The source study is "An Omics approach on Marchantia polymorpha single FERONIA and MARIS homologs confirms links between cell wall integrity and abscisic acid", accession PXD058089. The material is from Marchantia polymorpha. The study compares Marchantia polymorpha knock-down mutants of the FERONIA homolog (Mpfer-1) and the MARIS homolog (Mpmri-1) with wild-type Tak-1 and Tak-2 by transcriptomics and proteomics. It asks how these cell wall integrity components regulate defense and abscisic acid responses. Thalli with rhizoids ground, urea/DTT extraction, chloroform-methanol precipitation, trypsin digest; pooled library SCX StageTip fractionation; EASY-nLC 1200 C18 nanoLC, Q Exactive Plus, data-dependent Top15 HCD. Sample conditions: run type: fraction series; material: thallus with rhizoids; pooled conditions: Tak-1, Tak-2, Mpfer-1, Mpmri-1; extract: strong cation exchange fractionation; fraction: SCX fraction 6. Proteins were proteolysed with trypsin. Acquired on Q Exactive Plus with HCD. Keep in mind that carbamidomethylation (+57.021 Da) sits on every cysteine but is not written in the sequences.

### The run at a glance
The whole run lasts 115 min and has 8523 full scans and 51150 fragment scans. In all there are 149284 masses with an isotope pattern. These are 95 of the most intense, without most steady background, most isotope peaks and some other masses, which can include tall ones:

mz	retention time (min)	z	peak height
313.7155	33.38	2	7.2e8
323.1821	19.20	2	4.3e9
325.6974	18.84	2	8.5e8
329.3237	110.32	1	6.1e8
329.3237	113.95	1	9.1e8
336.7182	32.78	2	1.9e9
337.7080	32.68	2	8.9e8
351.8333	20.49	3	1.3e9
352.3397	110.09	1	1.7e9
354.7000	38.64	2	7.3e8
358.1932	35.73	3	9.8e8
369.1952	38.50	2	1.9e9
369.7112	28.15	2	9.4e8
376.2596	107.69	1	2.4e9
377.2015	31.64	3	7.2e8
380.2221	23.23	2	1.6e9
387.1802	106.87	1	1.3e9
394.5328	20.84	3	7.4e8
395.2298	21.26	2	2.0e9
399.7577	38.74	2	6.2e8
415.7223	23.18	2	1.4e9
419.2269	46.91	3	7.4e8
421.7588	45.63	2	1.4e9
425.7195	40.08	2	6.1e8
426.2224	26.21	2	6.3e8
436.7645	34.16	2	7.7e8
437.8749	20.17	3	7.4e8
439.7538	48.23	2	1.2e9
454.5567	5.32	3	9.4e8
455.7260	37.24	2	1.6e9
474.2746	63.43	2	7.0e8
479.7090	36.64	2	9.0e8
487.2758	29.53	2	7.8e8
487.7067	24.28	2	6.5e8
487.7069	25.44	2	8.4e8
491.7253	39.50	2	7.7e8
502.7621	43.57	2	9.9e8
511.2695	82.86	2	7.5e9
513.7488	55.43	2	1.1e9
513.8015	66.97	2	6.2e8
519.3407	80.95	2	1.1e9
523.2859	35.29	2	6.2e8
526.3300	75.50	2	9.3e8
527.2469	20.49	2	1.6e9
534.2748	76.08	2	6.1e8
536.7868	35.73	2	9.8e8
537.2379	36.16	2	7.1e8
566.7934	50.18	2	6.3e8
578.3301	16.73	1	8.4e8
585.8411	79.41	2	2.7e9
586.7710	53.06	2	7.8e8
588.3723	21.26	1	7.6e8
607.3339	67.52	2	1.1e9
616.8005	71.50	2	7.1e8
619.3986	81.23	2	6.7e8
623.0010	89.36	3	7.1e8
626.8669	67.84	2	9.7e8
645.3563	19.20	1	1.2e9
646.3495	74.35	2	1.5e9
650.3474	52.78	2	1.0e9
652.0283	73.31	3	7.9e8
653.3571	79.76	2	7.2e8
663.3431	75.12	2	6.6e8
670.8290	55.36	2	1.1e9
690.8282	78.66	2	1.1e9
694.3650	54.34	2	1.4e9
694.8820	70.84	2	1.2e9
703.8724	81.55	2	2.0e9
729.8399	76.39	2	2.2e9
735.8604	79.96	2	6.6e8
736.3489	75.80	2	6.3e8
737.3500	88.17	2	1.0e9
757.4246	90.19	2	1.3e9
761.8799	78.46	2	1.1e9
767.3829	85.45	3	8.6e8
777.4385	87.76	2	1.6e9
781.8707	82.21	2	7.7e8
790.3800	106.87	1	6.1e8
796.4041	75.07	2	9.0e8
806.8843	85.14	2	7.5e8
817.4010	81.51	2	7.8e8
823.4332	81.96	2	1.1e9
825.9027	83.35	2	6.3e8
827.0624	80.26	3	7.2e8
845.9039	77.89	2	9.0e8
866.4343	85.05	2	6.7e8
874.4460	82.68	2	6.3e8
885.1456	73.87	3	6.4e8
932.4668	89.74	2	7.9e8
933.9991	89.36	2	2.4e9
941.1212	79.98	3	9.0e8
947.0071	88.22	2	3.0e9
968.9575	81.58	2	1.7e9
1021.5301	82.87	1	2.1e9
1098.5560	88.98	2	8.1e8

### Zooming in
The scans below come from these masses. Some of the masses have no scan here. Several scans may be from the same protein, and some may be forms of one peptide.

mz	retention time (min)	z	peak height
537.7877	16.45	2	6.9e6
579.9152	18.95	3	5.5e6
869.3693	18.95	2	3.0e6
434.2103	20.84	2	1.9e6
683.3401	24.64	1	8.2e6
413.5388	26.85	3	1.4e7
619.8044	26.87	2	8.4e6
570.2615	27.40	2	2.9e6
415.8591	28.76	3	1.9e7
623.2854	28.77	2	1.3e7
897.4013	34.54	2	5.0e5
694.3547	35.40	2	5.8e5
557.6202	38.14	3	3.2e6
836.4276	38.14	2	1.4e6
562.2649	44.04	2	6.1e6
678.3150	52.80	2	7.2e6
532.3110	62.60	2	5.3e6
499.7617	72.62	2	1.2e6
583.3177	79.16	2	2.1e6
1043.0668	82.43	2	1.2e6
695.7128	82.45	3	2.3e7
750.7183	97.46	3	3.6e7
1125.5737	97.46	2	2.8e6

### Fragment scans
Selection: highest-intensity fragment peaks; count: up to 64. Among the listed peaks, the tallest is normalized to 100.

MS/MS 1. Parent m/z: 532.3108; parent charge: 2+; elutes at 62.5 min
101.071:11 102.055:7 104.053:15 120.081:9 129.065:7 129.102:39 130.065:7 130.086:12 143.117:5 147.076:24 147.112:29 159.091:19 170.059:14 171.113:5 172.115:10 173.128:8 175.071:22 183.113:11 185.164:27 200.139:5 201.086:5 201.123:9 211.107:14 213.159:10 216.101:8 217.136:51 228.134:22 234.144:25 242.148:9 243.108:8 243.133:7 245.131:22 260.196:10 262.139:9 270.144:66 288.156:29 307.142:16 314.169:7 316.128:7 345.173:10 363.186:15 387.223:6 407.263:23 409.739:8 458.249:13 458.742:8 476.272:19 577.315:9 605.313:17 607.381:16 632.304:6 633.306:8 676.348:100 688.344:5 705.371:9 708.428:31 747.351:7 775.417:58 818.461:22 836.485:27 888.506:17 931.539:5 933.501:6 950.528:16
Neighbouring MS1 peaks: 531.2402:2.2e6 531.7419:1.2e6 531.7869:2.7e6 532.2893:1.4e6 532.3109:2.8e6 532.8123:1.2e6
Peptide call: LNQTSIFIK
Posterior probability: 99%
Peak identities: imm Q = 101.071, imm F = 120.081, y_1-H2O = 129.102, y_1-NH3 = 130.086, y_1 = 147.112, a_2 = 200.139, b_2-NH3 = 211.107, b_2 = 228.134, y_2 = 260.196, y_3 = 407.263, y_7-H2O²⁺ = 409.739, y_5 = 607.381, y_6 = 708.428, y_7 = 836.485, y_8-NH3 = 933.501, y_8 = 950.528

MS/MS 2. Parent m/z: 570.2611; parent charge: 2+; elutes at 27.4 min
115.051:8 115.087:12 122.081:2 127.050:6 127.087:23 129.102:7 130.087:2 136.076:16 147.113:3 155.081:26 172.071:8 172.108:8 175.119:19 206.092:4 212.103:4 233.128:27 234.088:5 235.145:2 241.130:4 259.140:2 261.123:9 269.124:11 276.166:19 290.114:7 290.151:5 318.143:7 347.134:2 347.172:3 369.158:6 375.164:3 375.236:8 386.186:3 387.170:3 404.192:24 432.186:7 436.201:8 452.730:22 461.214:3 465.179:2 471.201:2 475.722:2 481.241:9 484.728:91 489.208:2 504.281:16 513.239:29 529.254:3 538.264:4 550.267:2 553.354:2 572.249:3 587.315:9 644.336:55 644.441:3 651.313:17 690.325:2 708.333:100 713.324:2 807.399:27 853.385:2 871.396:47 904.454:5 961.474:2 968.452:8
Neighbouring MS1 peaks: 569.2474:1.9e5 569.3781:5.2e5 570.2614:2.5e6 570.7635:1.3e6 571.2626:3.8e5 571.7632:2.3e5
Peptide call: GGGPYGM(+15.99)EVTR
Posterior probability: 99%
Peak identities: b_2 = 115.051, internal-GP-CO = 127.087, imm Y = 136.076, internal-GP = 155.081, b_3 = 172.071, y_1 = 175.119, internal-GGP = 212.103, internal-PY-CO = 233.128, a_4 = 241.130, y_2-NH3 = 259.140, internal-PY = 261.123, b_4 = 269.124, y_2 = 276.166, internal-GPY = 318.143, internal-GGPY = 375.164, y_3 = 375.236, a_5 = 404.192, b_5 = 432.186, y_7²⁺ = 436.201, y_8-CH4SO²⁺ = 452.730, a_6 = 461.214, internal-PYGM(+15.99) = 465.179, b_6-H2O = 471.201, y_8-H2O²⁺ = 475.722, y_9-CH4SO²⁺ = 481.241, y_8²⁺ = 484.728, b_6 = 489.208, y_4 = 504.281, y_9²⁺ = 513.239, precursor-CH4SO²⁺ = 538.264, b_7-CH4SO = 572.249, y_5-CH4SO = 587.315, y_6-CH4SO = 644.336, y_5 = 651.313, y_6-H2O = 690.325, y_6 = 708.333, y_7-CH4SO = 807.399, y_7-H2O = 853.385, y_7 = 871.396, y_8-CH4SO = 904.454, y_9-CH4SO = 961.474, y_8 = 968.452

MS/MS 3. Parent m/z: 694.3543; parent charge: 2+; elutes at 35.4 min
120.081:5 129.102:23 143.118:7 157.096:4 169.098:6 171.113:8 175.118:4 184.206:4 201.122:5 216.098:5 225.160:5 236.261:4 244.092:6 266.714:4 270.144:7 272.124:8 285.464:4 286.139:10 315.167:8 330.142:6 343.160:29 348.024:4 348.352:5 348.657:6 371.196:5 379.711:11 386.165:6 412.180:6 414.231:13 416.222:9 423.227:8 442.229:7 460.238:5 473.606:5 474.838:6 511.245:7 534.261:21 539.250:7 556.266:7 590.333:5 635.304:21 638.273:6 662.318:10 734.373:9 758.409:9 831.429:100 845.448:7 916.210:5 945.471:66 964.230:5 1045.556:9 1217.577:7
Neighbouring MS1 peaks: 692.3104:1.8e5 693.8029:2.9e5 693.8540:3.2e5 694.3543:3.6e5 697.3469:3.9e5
Peptide call: VADGVNPVTGNSTR via the M+1 peak
Posterior probability: 99%
Peak identities: internal-GV-CO = 129.102, a_2 = 143.118, internal-GV = 157.096, b_2 = 171.113, y_1 = 175.118, internal-VT = 201.122, internal-ADG = 244.092, internal-DGV = 272.124, b_3 = 286.139, a_4 = 315.167, b_4 = 343.160, internal-DGVN = 386.165, a_5 = 414.231, y_8²⁺ = 416.222, b_5 = 442.229, y_5 = 534.261, b_6-NH3 = 539.250, b_6 = 556.266, y_6 = 635.304, y_7 = 734.373, y_8 = 831.429, y_9 = 945.471

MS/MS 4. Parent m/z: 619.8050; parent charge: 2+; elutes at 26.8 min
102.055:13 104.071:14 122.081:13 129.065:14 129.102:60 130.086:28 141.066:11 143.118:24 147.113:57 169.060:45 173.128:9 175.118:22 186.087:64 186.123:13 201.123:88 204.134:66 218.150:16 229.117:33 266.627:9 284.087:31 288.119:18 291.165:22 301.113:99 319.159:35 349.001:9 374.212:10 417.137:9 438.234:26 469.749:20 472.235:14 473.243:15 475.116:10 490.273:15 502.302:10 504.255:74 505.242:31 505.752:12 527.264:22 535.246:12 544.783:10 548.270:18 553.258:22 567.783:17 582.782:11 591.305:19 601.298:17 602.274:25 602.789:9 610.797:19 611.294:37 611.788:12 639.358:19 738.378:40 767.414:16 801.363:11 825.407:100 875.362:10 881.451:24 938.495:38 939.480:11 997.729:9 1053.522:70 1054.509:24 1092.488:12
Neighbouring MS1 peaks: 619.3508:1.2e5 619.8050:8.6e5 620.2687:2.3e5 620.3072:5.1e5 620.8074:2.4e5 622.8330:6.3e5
Peptide call: GQDLSGKDFSGK
Posterior probability: 99%
Peak identities: y_1-H2O = 129.102, y_1-NH3 = 130.086, y_1 = 147.113, b_2-NH3 = 169.060, internal-LS-CO = 173.128, b_2 = 186.087, y_2-H2O = 186.123, internal-LS = 201.123, y_2 = 204.134, internal-DL = 229.117, b_3-NH3 = 284.087, y_3 = 291.165, b_3 = 301.113, y_4 = 438.234, y_9²⁺ = 469.749, y_10²⁺ = 527.264, y_5-H2O = 535.246, y_5 = 553.258, y_11-NH3²⁺ = 582.782, precursor-H2O²⁺ = 610.797, precursor-NH3²⁺ = 611.294, y_7 = 738.378, b_8 = 801.363, y_8 = 825.407, y_9 = 938.495, y_10 = 1053.522, b_11 = 1092.488

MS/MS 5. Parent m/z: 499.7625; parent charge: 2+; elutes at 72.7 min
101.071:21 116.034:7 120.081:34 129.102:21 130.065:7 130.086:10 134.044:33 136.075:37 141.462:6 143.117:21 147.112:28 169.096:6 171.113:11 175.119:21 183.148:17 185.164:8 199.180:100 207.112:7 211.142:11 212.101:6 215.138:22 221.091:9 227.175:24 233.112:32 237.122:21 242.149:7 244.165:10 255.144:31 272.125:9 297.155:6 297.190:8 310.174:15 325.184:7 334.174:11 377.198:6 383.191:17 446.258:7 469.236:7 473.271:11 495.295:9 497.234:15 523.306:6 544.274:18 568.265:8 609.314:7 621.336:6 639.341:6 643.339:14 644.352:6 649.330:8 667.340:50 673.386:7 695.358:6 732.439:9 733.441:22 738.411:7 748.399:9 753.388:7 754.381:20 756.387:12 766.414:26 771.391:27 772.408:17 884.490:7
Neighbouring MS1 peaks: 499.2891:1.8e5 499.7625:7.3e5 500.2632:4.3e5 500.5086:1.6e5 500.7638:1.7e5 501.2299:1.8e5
Peptide call: unknown

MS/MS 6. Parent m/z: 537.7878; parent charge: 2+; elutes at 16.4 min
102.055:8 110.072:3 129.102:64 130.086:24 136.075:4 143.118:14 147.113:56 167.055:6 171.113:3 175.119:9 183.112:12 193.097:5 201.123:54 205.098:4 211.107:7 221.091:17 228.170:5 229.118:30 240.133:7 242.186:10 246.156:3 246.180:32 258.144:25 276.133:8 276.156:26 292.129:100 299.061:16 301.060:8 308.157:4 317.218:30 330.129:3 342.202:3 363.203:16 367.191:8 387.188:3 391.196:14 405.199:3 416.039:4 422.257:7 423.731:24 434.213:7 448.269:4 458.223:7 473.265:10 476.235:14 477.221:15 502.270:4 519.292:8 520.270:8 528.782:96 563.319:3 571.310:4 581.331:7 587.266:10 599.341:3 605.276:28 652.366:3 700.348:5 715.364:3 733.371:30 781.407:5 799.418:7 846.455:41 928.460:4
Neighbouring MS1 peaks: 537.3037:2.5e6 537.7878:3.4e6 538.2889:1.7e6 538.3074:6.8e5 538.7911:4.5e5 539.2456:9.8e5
Peptide call: EVLKEAEEK
Posterior probability: 99%
Peak identities: a_1 = 102.055, y_1-H2O = 129.102, y_1-NH3 = 130.086, y_1 = 147.113, a_2 = 201.123, b_2-H2O = 211.107, b_2 = 229.118, internal-LK = 242.186, y_2-H2O = 258.144, y_2 = 276.156, internal-EAE = 330.129, b_3 = 342.202, y_6²⁺ = 367.191, y_3-H2O = 387.188, y_3 = 405.199, y_7²⁺ = 423.731, y_4-H2O = 458.223, y_8²⁺ = 473.265, y_4 = 476.235, precursor-H2O²⁺ = 528.782, b_5-H2O = 581.331, y_5-H2O = 587.266, b_5 = 599.341, y_5 = 605.276, b_6-H2O = 652.366, y_6-H2O = 715.364, y_6 = 733.371, b_7-H2O = 781.407, b_7 = 799.418, y_7 = 846.455, b_8 = 928.460

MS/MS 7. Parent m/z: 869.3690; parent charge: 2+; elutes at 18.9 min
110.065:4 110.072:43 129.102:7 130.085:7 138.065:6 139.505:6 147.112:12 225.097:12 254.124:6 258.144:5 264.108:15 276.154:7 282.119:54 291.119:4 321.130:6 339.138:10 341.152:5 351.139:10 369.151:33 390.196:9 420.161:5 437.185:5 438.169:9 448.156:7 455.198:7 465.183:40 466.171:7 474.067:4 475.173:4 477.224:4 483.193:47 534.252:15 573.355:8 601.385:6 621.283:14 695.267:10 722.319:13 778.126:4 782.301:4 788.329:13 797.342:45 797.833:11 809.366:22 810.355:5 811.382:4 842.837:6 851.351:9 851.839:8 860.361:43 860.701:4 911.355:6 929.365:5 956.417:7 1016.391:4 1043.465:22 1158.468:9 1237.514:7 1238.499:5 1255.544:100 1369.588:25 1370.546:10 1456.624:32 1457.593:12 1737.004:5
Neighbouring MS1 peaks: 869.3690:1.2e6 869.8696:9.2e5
Peptide call: SGHSNPDSFSTSGSNEK
Posterior probability: 99%
Peak identities: imm H = 110.072, y_1-H2O = 129.102, y_1-NH3 = 130.085, y_1 = 147.112, internal-HS = 225.097, a_3 = 254.124, y_2-H2O = 258.144, b_3-H2O = 264.108, y_2 = 276.154, b_3 = 282.119, internal-HSN-H2O = 321.130, internal-HSN = 339.138, a_4 = 341.152, b_4-H2O = 351.139, b_4 = 369.151, y_3 = 390.196, a_5 = 455.198, b_9²⁺ = 465.183, b_5-NH3 = 466.171, y_4 = 477.224, b_5 = 483.193, y_5 = 534.252, y_6 = 621.283, b_7 = 695.267, y_7 = 722.319, b_8 = 782.301, y_15-H2O²⁺ = 788.329, y_15²⁺ = 797.342, y_8 = 809.366, precursor-H2O²⁺ = 860.361, b_9-H2O = 911.355, b_9 = 929.365, y_9 = 956.417, b_10 = 1016.391, y_10 = 1043.465, y_11 = 1158.468, y_12-H2O = 1237.514, y_12-NH3 = 1238.499, y_12 = 1255.544, y_13 = 1369.588, y_14 = 1456.624

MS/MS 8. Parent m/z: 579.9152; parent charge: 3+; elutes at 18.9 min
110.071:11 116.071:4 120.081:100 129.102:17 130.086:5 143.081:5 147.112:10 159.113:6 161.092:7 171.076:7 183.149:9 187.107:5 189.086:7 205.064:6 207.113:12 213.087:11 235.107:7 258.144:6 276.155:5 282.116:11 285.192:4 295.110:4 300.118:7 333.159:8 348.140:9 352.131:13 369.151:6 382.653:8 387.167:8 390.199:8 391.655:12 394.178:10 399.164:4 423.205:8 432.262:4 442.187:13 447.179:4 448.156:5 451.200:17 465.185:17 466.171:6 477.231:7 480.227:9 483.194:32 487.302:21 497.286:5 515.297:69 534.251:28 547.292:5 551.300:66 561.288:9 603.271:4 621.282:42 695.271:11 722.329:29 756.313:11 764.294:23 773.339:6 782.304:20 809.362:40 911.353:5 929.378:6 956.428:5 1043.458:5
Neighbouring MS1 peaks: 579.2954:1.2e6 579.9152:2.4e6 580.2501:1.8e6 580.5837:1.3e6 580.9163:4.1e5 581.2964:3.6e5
Same neutral mass as scan 7, in a different charge state and at about the same time. Recurring here: that scan's y_3, y_4, y_5, y_6, y_7, y_8, y_9 and y_10.
Peptide call: SGHSNPDSFSTSGSNEK
Posterior probability: 99%
Peak identities: imm H = 110.071, imm F = 120.081, y_1-H2O = 129.102, y_1-NH3 = 130.086, y_1 = 147.112, internal-ST-CO = 161.092, internal-ST-H2O = 171.076, internal-ST = 189.086, internal-SF-CO = 207.113, internal-PD = 213.087, internal-SF = 235.107, y_2-H2O = 258.144, y_2 = 276.155, b_3 = 282.116, internal-PDS = 300.118, b_7²⁺ = 348.140, b_4 = 369.151, b_8-H2O²⁺ = 382.653, y_3 = 390.199, b_8²⁺ = 391.655, b_9²⁺ = 465.185, b_5-NH3 = 466.171, y_4 = 477.231, b_5 = 483.194, y_5 = 534.251, y_6-H2O = 603.271, y_6 = 621.282, b_7 = 695.271, y_7 = 722.329, b_8-H2O = 764.294, b_8 = 782.304, y_8 = 809.362, b_9-H2O = 911.353, b_9 = 929.378, y_9 = 956.428, y_10 = 1043.458

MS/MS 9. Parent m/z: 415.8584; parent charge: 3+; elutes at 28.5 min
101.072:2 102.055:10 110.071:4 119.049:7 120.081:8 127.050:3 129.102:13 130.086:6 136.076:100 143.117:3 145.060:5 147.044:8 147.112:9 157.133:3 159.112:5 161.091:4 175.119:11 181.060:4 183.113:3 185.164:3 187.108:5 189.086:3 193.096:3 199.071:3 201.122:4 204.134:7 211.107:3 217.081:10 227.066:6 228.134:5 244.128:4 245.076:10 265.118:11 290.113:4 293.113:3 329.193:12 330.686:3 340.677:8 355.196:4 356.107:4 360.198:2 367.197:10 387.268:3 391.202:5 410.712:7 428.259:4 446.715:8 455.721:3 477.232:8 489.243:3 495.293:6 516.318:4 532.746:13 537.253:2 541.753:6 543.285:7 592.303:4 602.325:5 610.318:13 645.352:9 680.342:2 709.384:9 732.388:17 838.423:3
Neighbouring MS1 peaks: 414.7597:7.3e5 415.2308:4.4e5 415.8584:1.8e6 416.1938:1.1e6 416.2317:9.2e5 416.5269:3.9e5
Peptide call: YEDEVDKYGK
Posterior probability: 99%
Peak identities: imm E = 102.055, y_1-H2O = 129.102, y_1-NH3 = 130.086, imm Y = 136.076, y_1 = 147.112, y_2-NH3 = 187.108, y_2 = 204.134, internal-ED-CO = 217.081, internal-ED-H2O = 227.066, internal-DK = 244.128, internal-ED = 245.076, a_2 = 265.118, b_2 = 293.113, y_6²⁺ = 355.196, y_3 = 367.197, y_7-H2O²⁺ = 410.712, y_8²⁺ = 477.232, y_4 = 495.293, y_9-H2O²⁺ = 532.746, y_9²⁺ = 541.753, y_5-H2O = 592.303, y_5 = 610.318, y_6 = 709.384, y_7 = 838.423

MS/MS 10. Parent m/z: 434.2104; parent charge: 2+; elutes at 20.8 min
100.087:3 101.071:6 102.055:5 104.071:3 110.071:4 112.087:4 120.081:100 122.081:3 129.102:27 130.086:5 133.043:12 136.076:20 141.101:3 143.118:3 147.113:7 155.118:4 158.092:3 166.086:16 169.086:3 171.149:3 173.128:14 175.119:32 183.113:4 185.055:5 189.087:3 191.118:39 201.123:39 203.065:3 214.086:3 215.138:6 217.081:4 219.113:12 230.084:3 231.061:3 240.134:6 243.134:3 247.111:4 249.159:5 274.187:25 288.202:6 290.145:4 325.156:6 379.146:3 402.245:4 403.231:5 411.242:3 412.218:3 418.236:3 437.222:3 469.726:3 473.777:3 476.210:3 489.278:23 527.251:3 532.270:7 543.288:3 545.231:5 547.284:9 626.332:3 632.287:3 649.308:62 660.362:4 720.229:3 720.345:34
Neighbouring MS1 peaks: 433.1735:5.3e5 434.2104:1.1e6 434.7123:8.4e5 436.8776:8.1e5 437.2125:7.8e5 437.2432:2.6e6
Peptide call: FACSQVR
Posterior probability: 99%
Peak identities: imm Q = 101.071, imm R-NH3 = 112.087, imm F = 120.081, imm C(cam) = 133.043, y_1-NH3 = 158.092, y_1 = 175.119, a_2 = 191.118, b_2 = 219.113, y_2 = 274.187, y_5²⁺ = 325.156, b_3 = 379.146, y_3 = 402.245, y_4 = 489.278, y_5-NH3 = 632.287, y_5 = 649.308, y_6 = 720.345

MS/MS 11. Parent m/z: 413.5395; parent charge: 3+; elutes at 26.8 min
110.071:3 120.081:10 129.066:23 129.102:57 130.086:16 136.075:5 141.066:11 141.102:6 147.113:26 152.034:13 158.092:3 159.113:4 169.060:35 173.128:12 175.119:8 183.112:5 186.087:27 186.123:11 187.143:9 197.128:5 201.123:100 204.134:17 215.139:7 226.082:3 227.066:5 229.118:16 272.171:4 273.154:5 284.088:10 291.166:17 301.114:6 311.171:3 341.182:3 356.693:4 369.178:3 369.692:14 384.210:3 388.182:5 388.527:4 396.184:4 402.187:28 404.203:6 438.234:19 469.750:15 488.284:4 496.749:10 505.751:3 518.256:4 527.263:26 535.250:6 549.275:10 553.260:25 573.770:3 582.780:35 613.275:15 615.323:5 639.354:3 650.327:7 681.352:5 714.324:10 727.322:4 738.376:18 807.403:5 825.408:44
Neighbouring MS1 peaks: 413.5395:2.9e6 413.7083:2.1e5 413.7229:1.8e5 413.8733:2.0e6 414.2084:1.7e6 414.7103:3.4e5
The same neutral mass as scan 4, in a different charge state and at about the same time. Recurring here: that scan's y_2, y_3, y_4, y_5, y_7, y_8, y_9²⁺ and y_10²⁺.
Peptide call: GQDLSGKDFSGK
Posterior probability: 99%
Peak identities: imm F = 120.081, y_1-H2O = 129.102, y_1-NH3 = 130.086, y_1 = 147.113, a_2 = 158.092, b_2-NH3 = 169.060, internal-LS-CO = 173.128, internal-LS-H2O = 183.112, b_2 = 186.087, y_2-H2O = 186.123, internal-LS = 201.123, y_2 = 204.134, internal-DL = 229.118, y_3-H2O = 273.154, b_3-NH3 = 284.088, y_3 = 291.166, b_3 = 301.114, y_6²⁺ = 341.182, y_7²⁺ = 369.692, internal-SGKD = 388.182, b_4-H2O = 396.184, y_8-H2O²⁺ = 404.203, y_4 = 438.234, y_9²⁺ = 469.750, y_10-H2O²⁺ = 518.256, y_10²⁺ = 527.263, y_5-H2O = 535.250, y_5 = 553.260, y_11-NH3²⁺ = 582.780, y_6 = 681.352, y_7 = 738.376, y_8-H2O = 807.403, y_8 = 825.408

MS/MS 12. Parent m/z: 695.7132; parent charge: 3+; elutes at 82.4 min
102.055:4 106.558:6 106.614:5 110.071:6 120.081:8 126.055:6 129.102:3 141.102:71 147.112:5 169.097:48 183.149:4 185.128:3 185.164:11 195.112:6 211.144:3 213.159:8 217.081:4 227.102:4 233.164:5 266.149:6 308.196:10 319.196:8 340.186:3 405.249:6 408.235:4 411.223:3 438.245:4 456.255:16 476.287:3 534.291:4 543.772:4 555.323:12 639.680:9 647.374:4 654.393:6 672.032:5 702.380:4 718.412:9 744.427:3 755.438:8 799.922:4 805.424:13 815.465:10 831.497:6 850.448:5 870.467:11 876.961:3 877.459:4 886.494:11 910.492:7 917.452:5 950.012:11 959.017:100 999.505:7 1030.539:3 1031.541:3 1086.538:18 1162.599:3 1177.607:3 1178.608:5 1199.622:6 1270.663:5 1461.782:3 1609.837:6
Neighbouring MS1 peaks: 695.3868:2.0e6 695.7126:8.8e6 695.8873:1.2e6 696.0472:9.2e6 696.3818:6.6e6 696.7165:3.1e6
Peptide call: APPPLPELALSEDTVVHTAK
Posterior probability: 99%
Peak identities: imm E = 102.055, imm H = 110.071, y_1-H2O = 129.102, a_2 = 141.102, y_1 = 147.112, b_2 = 169.097, internal-PL-CO = 183.149, internal-LA = 185.128, internal-PP = 195.112, internal-PL = 211.144, internal-SE = 217.081, internal-PE = 227.102, b_3 = 266.149, internal-PPL = 308.196, y_3 = 319.196, internal-LPE = 340.186, internal-PPPL = 405.249, internal-PELA = 411.223, y_4-H2O = 438.245, y_4 = 456.255, b_5 = 476.287, internal-PPLPE = 534.291, y_10²⁺ = 543.772, y_5 = 555.323, y_18³⁺ = 639.680, internal-PPLPEL = 647.374, y_6 = 654.393, y_19³⁺ = 672.032, b_7 = 702.380, y_7 = 755.438, y_15²⁺ = 805.424, b_8 = 815.465, y_8 = 870.467, b_9 = 886.494, y_17²⁺ = 910.492, y_18-H2O²⁺ = 950.012, y_18²⁺ = 959.017, y_9 = 999.505, y_10 = 1086.538, y_11 = 1199.622, y_12 = 1270.663, y_15 = 1609.837

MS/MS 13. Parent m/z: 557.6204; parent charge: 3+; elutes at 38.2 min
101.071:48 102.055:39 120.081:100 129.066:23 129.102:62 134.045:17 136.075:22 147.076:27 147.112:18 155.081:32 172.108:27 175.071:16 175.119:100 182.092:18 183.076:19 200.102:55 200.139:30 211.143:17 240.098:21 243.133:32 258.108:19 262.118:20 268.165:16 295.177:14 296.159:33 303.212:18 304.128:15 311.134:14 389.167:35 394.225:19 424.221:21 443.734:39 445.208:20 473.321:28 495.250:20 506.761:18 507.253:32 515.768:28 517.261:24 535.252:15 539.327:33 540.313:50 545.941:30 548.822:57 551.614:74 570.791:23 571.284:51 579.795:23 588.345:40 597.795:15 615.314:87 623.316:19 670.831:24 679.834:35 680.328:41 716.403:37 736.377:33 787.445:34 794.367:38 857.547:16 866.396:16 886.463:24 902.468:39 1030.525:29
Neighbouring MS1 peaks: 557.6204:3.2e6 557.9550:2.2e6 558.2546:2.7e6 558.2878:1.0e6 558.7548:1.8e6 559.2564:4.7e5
Peptide call: QALEAQQDAQDAVKR
Posterior probability: 99%
Peak identities: a_1 = 101.071, imm E = 102.055, a_2 = 172.108, y_1 = 175.119, b_2-H2O = 182.092, b_2-NH3 = 183.076, b_2 = 200.102, internal-LE = 243.133, b_3-H2O = 295.177, b_3-NH3 = 296.159, y_2 = 303.212, y_7²⁺ = 394.225, b_4-H2O = 424.221, y_4 = 473.321, b_5-H2O = 495.250, y_9-H2O²⁺ = 506.761, y_9-NH3²⁺ = 507.253, y_9²⁺ = 515.768, precursor-H2O³⁺ = 551.614, y_10-H2O²⁺ = 570.791, y_10-NH3²⁺ = 571.284, y_10²⁺ = 579.795, y_5 = 588.345, y_11²⁺ = 615.314, b_6-H2O = 623.316, y_12-H2O²⁺ = 670.831, y_12²⁺ = 679.834, y_6 = 716.403, y_13²⁺ = 736.377, y_7 = 787.445, b_8-H2O = 866.396, y_8 = 902.468, y_9 = 1030.525

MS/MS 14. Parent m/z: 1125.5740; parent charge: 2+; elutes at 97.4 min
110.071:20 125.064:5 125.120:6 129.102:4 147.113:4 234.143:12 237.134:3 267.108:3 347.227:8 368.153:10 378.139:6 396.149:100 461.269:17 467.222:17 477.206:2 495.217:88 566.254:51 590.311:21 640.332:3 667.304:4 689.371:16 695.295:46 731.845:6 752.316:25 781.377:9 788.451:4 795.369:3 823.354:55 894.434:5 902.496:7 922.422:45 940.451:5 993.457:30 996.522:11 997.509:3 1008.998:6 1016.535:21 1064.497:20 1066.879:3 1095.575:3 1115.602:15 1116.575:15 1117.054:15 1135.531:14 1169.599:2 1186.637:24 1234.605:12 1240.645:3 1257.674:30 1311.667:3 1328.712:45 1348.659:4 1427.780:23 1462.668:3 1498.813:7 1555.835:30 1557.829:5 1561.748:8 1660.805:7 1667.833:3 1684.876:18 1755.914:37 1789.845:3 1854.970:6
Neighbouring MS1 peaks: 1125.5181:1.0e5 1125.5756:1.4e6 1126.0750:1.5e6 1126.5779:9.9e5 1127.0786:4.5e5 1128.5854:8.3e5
Peptide call: (+42.01)-SEHVAEGAVAAAVNNVVENLSK
Posterior probability: 99%
Peak identities: imm H = 110.071, y_1-H2O = 129.102, y_1 = 147.113, y_2 = 234.143, internal-HV = 237.134, internal-EH = 267.108, y_3 = 347.227, a_3 = 368.153, b_3-H2O = 378.139, b_3 = 396.149, y_4 = 461.269, a_4 = 467.222, b_4-H2O = 477.206, b_4 = 495.217, b_5 = 566.254, y_5 = 590.311, a_6 = 667.304, b_6 = 695.295, b_15²⁺ = 731.845, b_7 = 752.316, b_16²⁺ = 781.377, y_7 = 788.451, b_8 = 823.354, y_8 = 902.496, b_9 = 922.422, b_10 = 993.457, y_20²⁺ = 996.522, b_20²⁺ = 1008.998, y_9 = 1016.535, b_11 = 1064.497, y_10 = 1115.602, precursor-NH3²⁺ = 1117.054, b_12 = 1135.531, y_11-NH3 = 1169.599, y_11 = 1186.637, b_13 = 1234.605, y_12-NH3 = 1240.645, y_12 = 1257.674, y_13 = 1328.712, y_14 = 1427.780, y_15 = 1498.813, y_16 = 1555.835, b_16 = 1561.748, b_17 = 1660.805, y_17 = 1684.876, y_18 = 1755.914, y_19 = 1854.970

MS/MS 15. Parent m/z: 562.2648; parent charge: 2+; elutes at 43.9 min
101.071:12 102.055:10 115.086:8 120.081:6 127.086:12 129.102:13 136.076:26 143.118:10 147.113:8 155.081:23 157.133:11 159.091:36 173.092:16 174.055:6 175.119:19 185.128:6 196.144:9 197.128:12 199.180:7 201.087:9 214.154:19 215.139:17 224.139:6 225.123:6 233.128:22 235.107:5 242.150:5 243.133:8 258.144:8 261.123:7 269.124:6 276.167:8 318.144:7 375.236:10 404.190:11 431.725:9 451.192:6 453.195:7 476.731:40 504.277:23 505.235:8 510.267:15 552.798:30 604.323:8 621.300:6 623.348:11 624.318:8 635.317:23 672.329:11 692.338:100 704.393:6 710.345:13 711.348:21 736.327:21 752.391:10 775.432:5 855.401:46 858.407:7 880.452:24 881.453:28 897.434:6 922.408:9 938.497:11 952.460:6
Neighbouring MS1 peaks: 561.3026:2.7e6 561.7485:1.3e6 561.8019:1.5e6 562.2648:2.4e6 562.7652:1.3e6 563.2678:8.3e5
Compared with scan 2, the neutral mass is about 15.99 Da lighter. The peaks in common include scan 2's b_4, y_1, y_2, y_3 and y_4. Moved by the same mass, divided by the ion's charge: that scan's y_5 to 635.317, y_6 to 692.338, y_7 to 855.401, y_8 to 952.460, y_8²⁺ to 476.731.
Peptide call: GGGPYGMEVTR
Posterior probability: 99%
Peak identities: imm E = 102.055, imm Y = 136.076, y_1 = 175.119, b_4 = 269.124, y_2 = 276.167, internal-GPY = 318.144, y_3 = 375.236, y_8²⁺ = 476.731, y_4 = 504.277, y_5 = 635.317, y_6 = 692.338, y_7 = 855.401, y_8 = 952.460

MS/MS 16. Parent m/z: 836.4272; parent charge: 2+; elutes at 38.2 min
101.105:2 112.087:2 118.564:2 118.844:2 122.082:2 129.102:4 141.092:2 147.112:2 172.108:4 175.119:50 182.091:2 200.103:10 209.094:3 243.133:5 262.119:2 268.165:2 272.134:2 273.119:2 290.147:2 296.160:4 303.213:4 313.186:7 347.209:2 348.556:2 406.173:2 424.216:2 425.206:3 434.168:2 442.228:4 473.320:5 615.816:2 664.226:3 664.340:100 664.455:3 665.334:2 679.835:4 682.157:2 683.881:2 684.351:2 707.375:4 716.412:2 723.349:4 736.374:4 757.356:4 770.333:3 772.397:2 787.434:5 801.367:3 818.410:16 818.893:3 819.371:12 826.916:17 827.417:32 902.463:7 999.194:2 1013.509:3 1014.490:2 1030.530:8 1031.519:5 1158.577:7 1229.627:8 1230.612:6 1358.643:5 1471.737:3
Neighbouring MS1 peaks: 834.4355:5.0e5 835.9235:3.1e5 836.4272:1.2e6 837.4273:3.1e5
Peptide call: QALEAQQDAQDAVKR via the M+1 peak
Posterior probability: 99%
Peak identities: imm R-NH3 = 112.087, a_2 = 172.108, y_1 = 175.119, b_2-H2O = 182.091, b_2 = 200.103, internal-LE = 243.133, b_3-NH3 = 296.160, y_2 = 303.213, b_3 = 313.186, b_4-H2O = 424.216, b_4-NH3 = 425.206, b_4 = 442.228, y_4 = 473.320, y_12²⁺ = 679.835, y_6 = 716.412, y_13²⁺ = 736.374, y_7 = 787.434, precursor-H2O²⁺ = 826.916, precursor-NH3²⁺ = 827.417, y_8 = 902.463, y_9-NH3 = 1013.509, y_9 = 1030.530, y_10 = 1158.577, y_11 = 1229.627, y_12 = 1358.643, y_13 = 1471.737

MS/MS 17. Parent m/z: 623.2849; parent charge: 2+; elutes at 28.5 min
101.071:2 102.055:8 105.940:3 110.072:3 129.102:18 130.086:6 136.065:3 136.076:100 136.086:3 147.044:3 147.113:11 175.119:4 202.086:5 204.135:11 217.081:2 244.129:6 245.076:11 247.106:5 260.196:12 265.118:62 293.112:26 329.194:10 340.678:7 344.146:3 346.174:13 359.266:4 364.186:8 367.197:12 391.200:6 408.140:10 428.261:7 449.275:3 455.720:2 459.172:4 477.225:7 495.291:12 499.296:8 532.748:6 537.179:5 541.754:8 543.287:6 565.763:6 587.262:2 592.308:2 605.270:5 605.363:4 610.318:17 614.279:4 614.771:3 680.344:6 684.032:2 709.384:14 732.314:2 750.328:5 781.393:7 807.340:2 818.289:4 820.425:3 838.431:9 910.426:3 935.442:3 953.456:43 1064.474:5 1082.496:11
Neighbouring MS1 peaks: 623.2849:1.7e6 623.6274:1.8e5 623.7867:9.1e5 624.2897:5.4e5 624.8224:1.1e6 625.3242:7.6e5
The same neutral mass as scan 9, at another charge and at about the same time. Recurring here: scan 9's y_2, y_3, y_4, y_5, y_6, y_7, y_8²⁺ and y_9²⁺.
Peptide call: YEDEVDKYGK
Posterior probability: 99%
Peak identities: imm E = 102.055, y_1-H2O = 129.102, y_1-NH3 = 130.086, imm Y = 136.076, y_1 = 147.113, y_2 = 204.135, internal-ED-CO = 217.081, internal-DK = 244.129, internal-ED = 245.076, a_2 = 265.118, b_2 = 293.112, internal-DEV = 344.146, y_3 = 367.197, b_3 = 408.140, internal-DEVD = 459.172, y_8²⁺ = 477.225, y_4 = 495.291, y_9-H2O²⁺ = 532.748, b_4 = 537.179, y_9²⁺ = 541.754, y_5-H2O = 592.308, y_5 = 610.318, precursor-H2O²⁺ = 614.279, precursor-NH3²⁺ = 614.771, y_6 = 709.384, y_7-H2O = 820.425, y_7 = 838.431, y_8-H2O = 935.442, y_8 = 953.456, y_9-H2O = 1064.474, y_9 = 1082.496

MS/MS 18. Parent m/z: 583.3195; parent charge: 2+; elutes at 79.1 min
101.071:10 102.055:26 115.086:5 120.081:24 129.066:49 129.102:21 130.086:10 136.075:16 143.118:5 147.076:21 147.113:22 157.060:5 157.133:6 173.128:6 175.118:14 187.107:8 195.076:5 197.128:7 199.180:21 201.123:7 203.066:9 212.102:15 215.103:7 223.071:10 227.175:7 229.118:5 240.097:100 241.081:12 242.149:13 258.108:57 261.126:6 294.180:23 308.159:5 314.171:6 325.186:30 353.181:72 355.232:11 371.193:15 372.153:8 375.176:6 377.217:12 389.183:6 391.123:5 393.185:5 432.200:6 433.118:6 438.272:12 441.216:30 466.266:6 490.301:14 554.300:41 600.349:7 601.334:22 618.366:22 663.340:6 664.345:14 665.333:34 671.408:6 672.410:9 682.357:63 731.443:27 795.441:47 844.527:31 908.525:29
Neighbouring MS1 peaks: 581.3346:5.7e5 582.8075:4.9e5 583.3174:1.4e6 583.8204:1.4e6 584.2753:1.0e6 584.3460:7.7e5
Peptide call: EQLIQLM(+15.99)FK
Posterior probability: 99%
Peak identities: imm Q = 101.071, a_1 = 102.055, imm F = 120.081, y_1-H2O = 129.102, y_1-NH3 = 130.086, y_1 = 147.113, internal-LI-CO = 199.180, internal-LI = 227.175, b_2-H2O = 240.097, b_2-NH3 = 241.081, internal-QL = 242.149, b_2 = 258.108, internal-LM(+15.99) = 261.126, y_2 = 294.180, b_3-H2O = 353.181, internal-QLI = 355.232, b_3 = 371.193, y_3-CH4SO = 377.217, internal-QLM(+15.99) = 389.183, y_3 = 441.216, b_4-H2O = 466.266, y_4-CH4SO = 490.301, y_4 = 554.300, y_5-NH3 = 665.333, y_5 = 682.357, y_6-CH4SO = 731.443, y_6 = 795.441, y_7-CH4SO = 844.527, y_7 = 908.525

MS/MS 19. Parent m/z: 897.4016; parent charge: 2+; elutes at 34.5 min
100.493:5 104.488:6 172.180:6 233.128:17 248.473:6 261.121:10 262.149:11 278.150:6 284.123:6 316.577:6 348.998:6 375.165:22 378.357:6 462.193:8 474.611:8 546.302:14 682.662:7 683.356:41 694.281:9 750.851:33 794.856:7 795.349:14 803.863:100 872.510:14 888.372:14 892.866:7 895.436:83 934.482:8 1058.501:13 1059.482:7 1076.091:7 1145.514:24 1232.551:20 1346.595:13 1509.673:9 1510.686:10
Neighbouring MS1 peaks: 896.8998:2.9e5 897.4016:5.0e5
Peptide call: GEPYNSSYPDHGQVSR via the M+1 peak
Posterior probability: 99%
Peak identities: internal-PY-CO = 233.128, internal-PY = 261.121, y_2 = 262.149, b_3 = 284.123, internal-PYN = 375.165, internal-PYNS = 462.193, y_5 = 546.302, y_6 = 683.356, y_14-H2O²⁺ = 794.856, y_14-NH3²⁺ = 795.349, y_14²⁺ = 803.863, precursor-NH3²⁺ = 888.372, y_8 = 895.436, y_9 = 1058.501, y_10 = 1145.514, y_11 = 1232.551, y_12 = 1346.595, y_13 = 1509.673, y_13 isotope = 1510.686

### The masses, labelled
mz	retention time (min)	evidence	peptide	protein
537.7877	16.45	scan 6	EVLKEAEEK	CG-1 domain-containing protein (A0A176WCI9)
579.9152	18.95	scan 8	SGHSNPDSFSTSGSNEK	CG-1 domain-containing protein (A0A176WCI9)
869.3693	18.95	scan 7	SGHSNPDSFSTSGSNEK	CG-1 domain-containing protein (A0A176WCI9)
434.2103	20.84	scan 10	FACSQVR	CG-1 domain-containing protein (A0A176WCI9)
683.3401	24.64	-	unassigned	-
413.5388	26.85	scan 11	GQDLSGKDFSGK	Uncharacterized protein (A0A176VJY3)
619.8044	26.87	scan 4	GQDLSGKDFSGK	Uncharacterized protein (A0A176VJY3)
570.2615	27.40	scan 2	GGGPYGM(+15.99)EVTR	Uncharacterized protein (A0A176VJY3)
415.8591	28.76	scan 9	YEDEVDKYGK	Reticulon-like protein (A0AAF6BN29)
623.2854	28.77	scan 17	YEDEVDKYGK	Reticulon-like protein (A0AAF6BN29)
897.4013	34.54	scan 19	GEPYNSSYPDHGQVSR via the M+1 peak	CG-1 domain-containing protein (A0A176WCI9)
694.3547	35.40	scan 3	VADGVNPVTGNSTR via the M+1 peak	Uncharacterized protein (A0A176VJY3)
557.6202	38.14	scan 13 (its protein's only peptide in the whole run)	QALEAQQDAQDAVKR	Uncharacterized protein (A0AAF6BFJ2) (rests on one peptide)
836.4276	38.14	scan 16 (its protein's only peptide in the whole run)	QALEAQQDAQDAVKR via the M+1 peak	Uncharacterized protein (A0AAF6BFJ2) (rests on one peptide)
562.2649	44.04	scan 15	GGGPYGMEVTR	Uncharacterized protein (A0A176VJY3)
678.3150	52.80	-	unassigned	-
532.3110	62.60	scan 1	LNQTSIFIK	COX2
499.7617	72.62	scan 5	unassigned	-
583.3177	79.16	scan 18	EQLIQLM(+15.99)FK	CG-1 domain-containing protein (A0A176WCI9)
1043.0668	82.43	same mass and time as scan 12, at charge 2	APPPLPELALSEDTVVHTAK	Reticulon-like protein (A0AAF6BN29)
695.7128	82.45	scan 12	APPPLPELALSEDTVVHTAK	Reticulon-like protein (A0AAF6BN29)
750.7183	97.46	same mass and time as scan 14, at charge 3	(+42.01)-SEHVAEGAVAAAVNNVVENLSK	Reticulon-like protein (A0AAF6BN29)
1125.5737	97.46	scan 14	(+42.01)-SEHVAEGAVAAAVNNVVENLSK	Reticulon-like protein (A0AAF6BN29)

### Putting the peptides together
- Scans 2, 3, 4, 11 and 15: 3 peptides of Uncharacterized protein (AXG93_517s1360, A0A176VJY3). These scans cover residues 105-127 and 226-239 of its 246 residues.
- Scans 6, 7, 8, 10, 18 and 19: 5 peptides of CG-1 domain-containing protein (AXG93_3016s1380, A0A176WCI9). These scans cover residues 461-469, 522-538, 757-763, 849-857 and 1228-1243 of its 1257 residues.
- Scans 9, 12, 14 and 17: 3 peptides of Reticulon-like protein (Mp_6g03260, A0AAF6BN29). These scans cover residues 2-23, 118-137 and 202-211 of its 243 residues.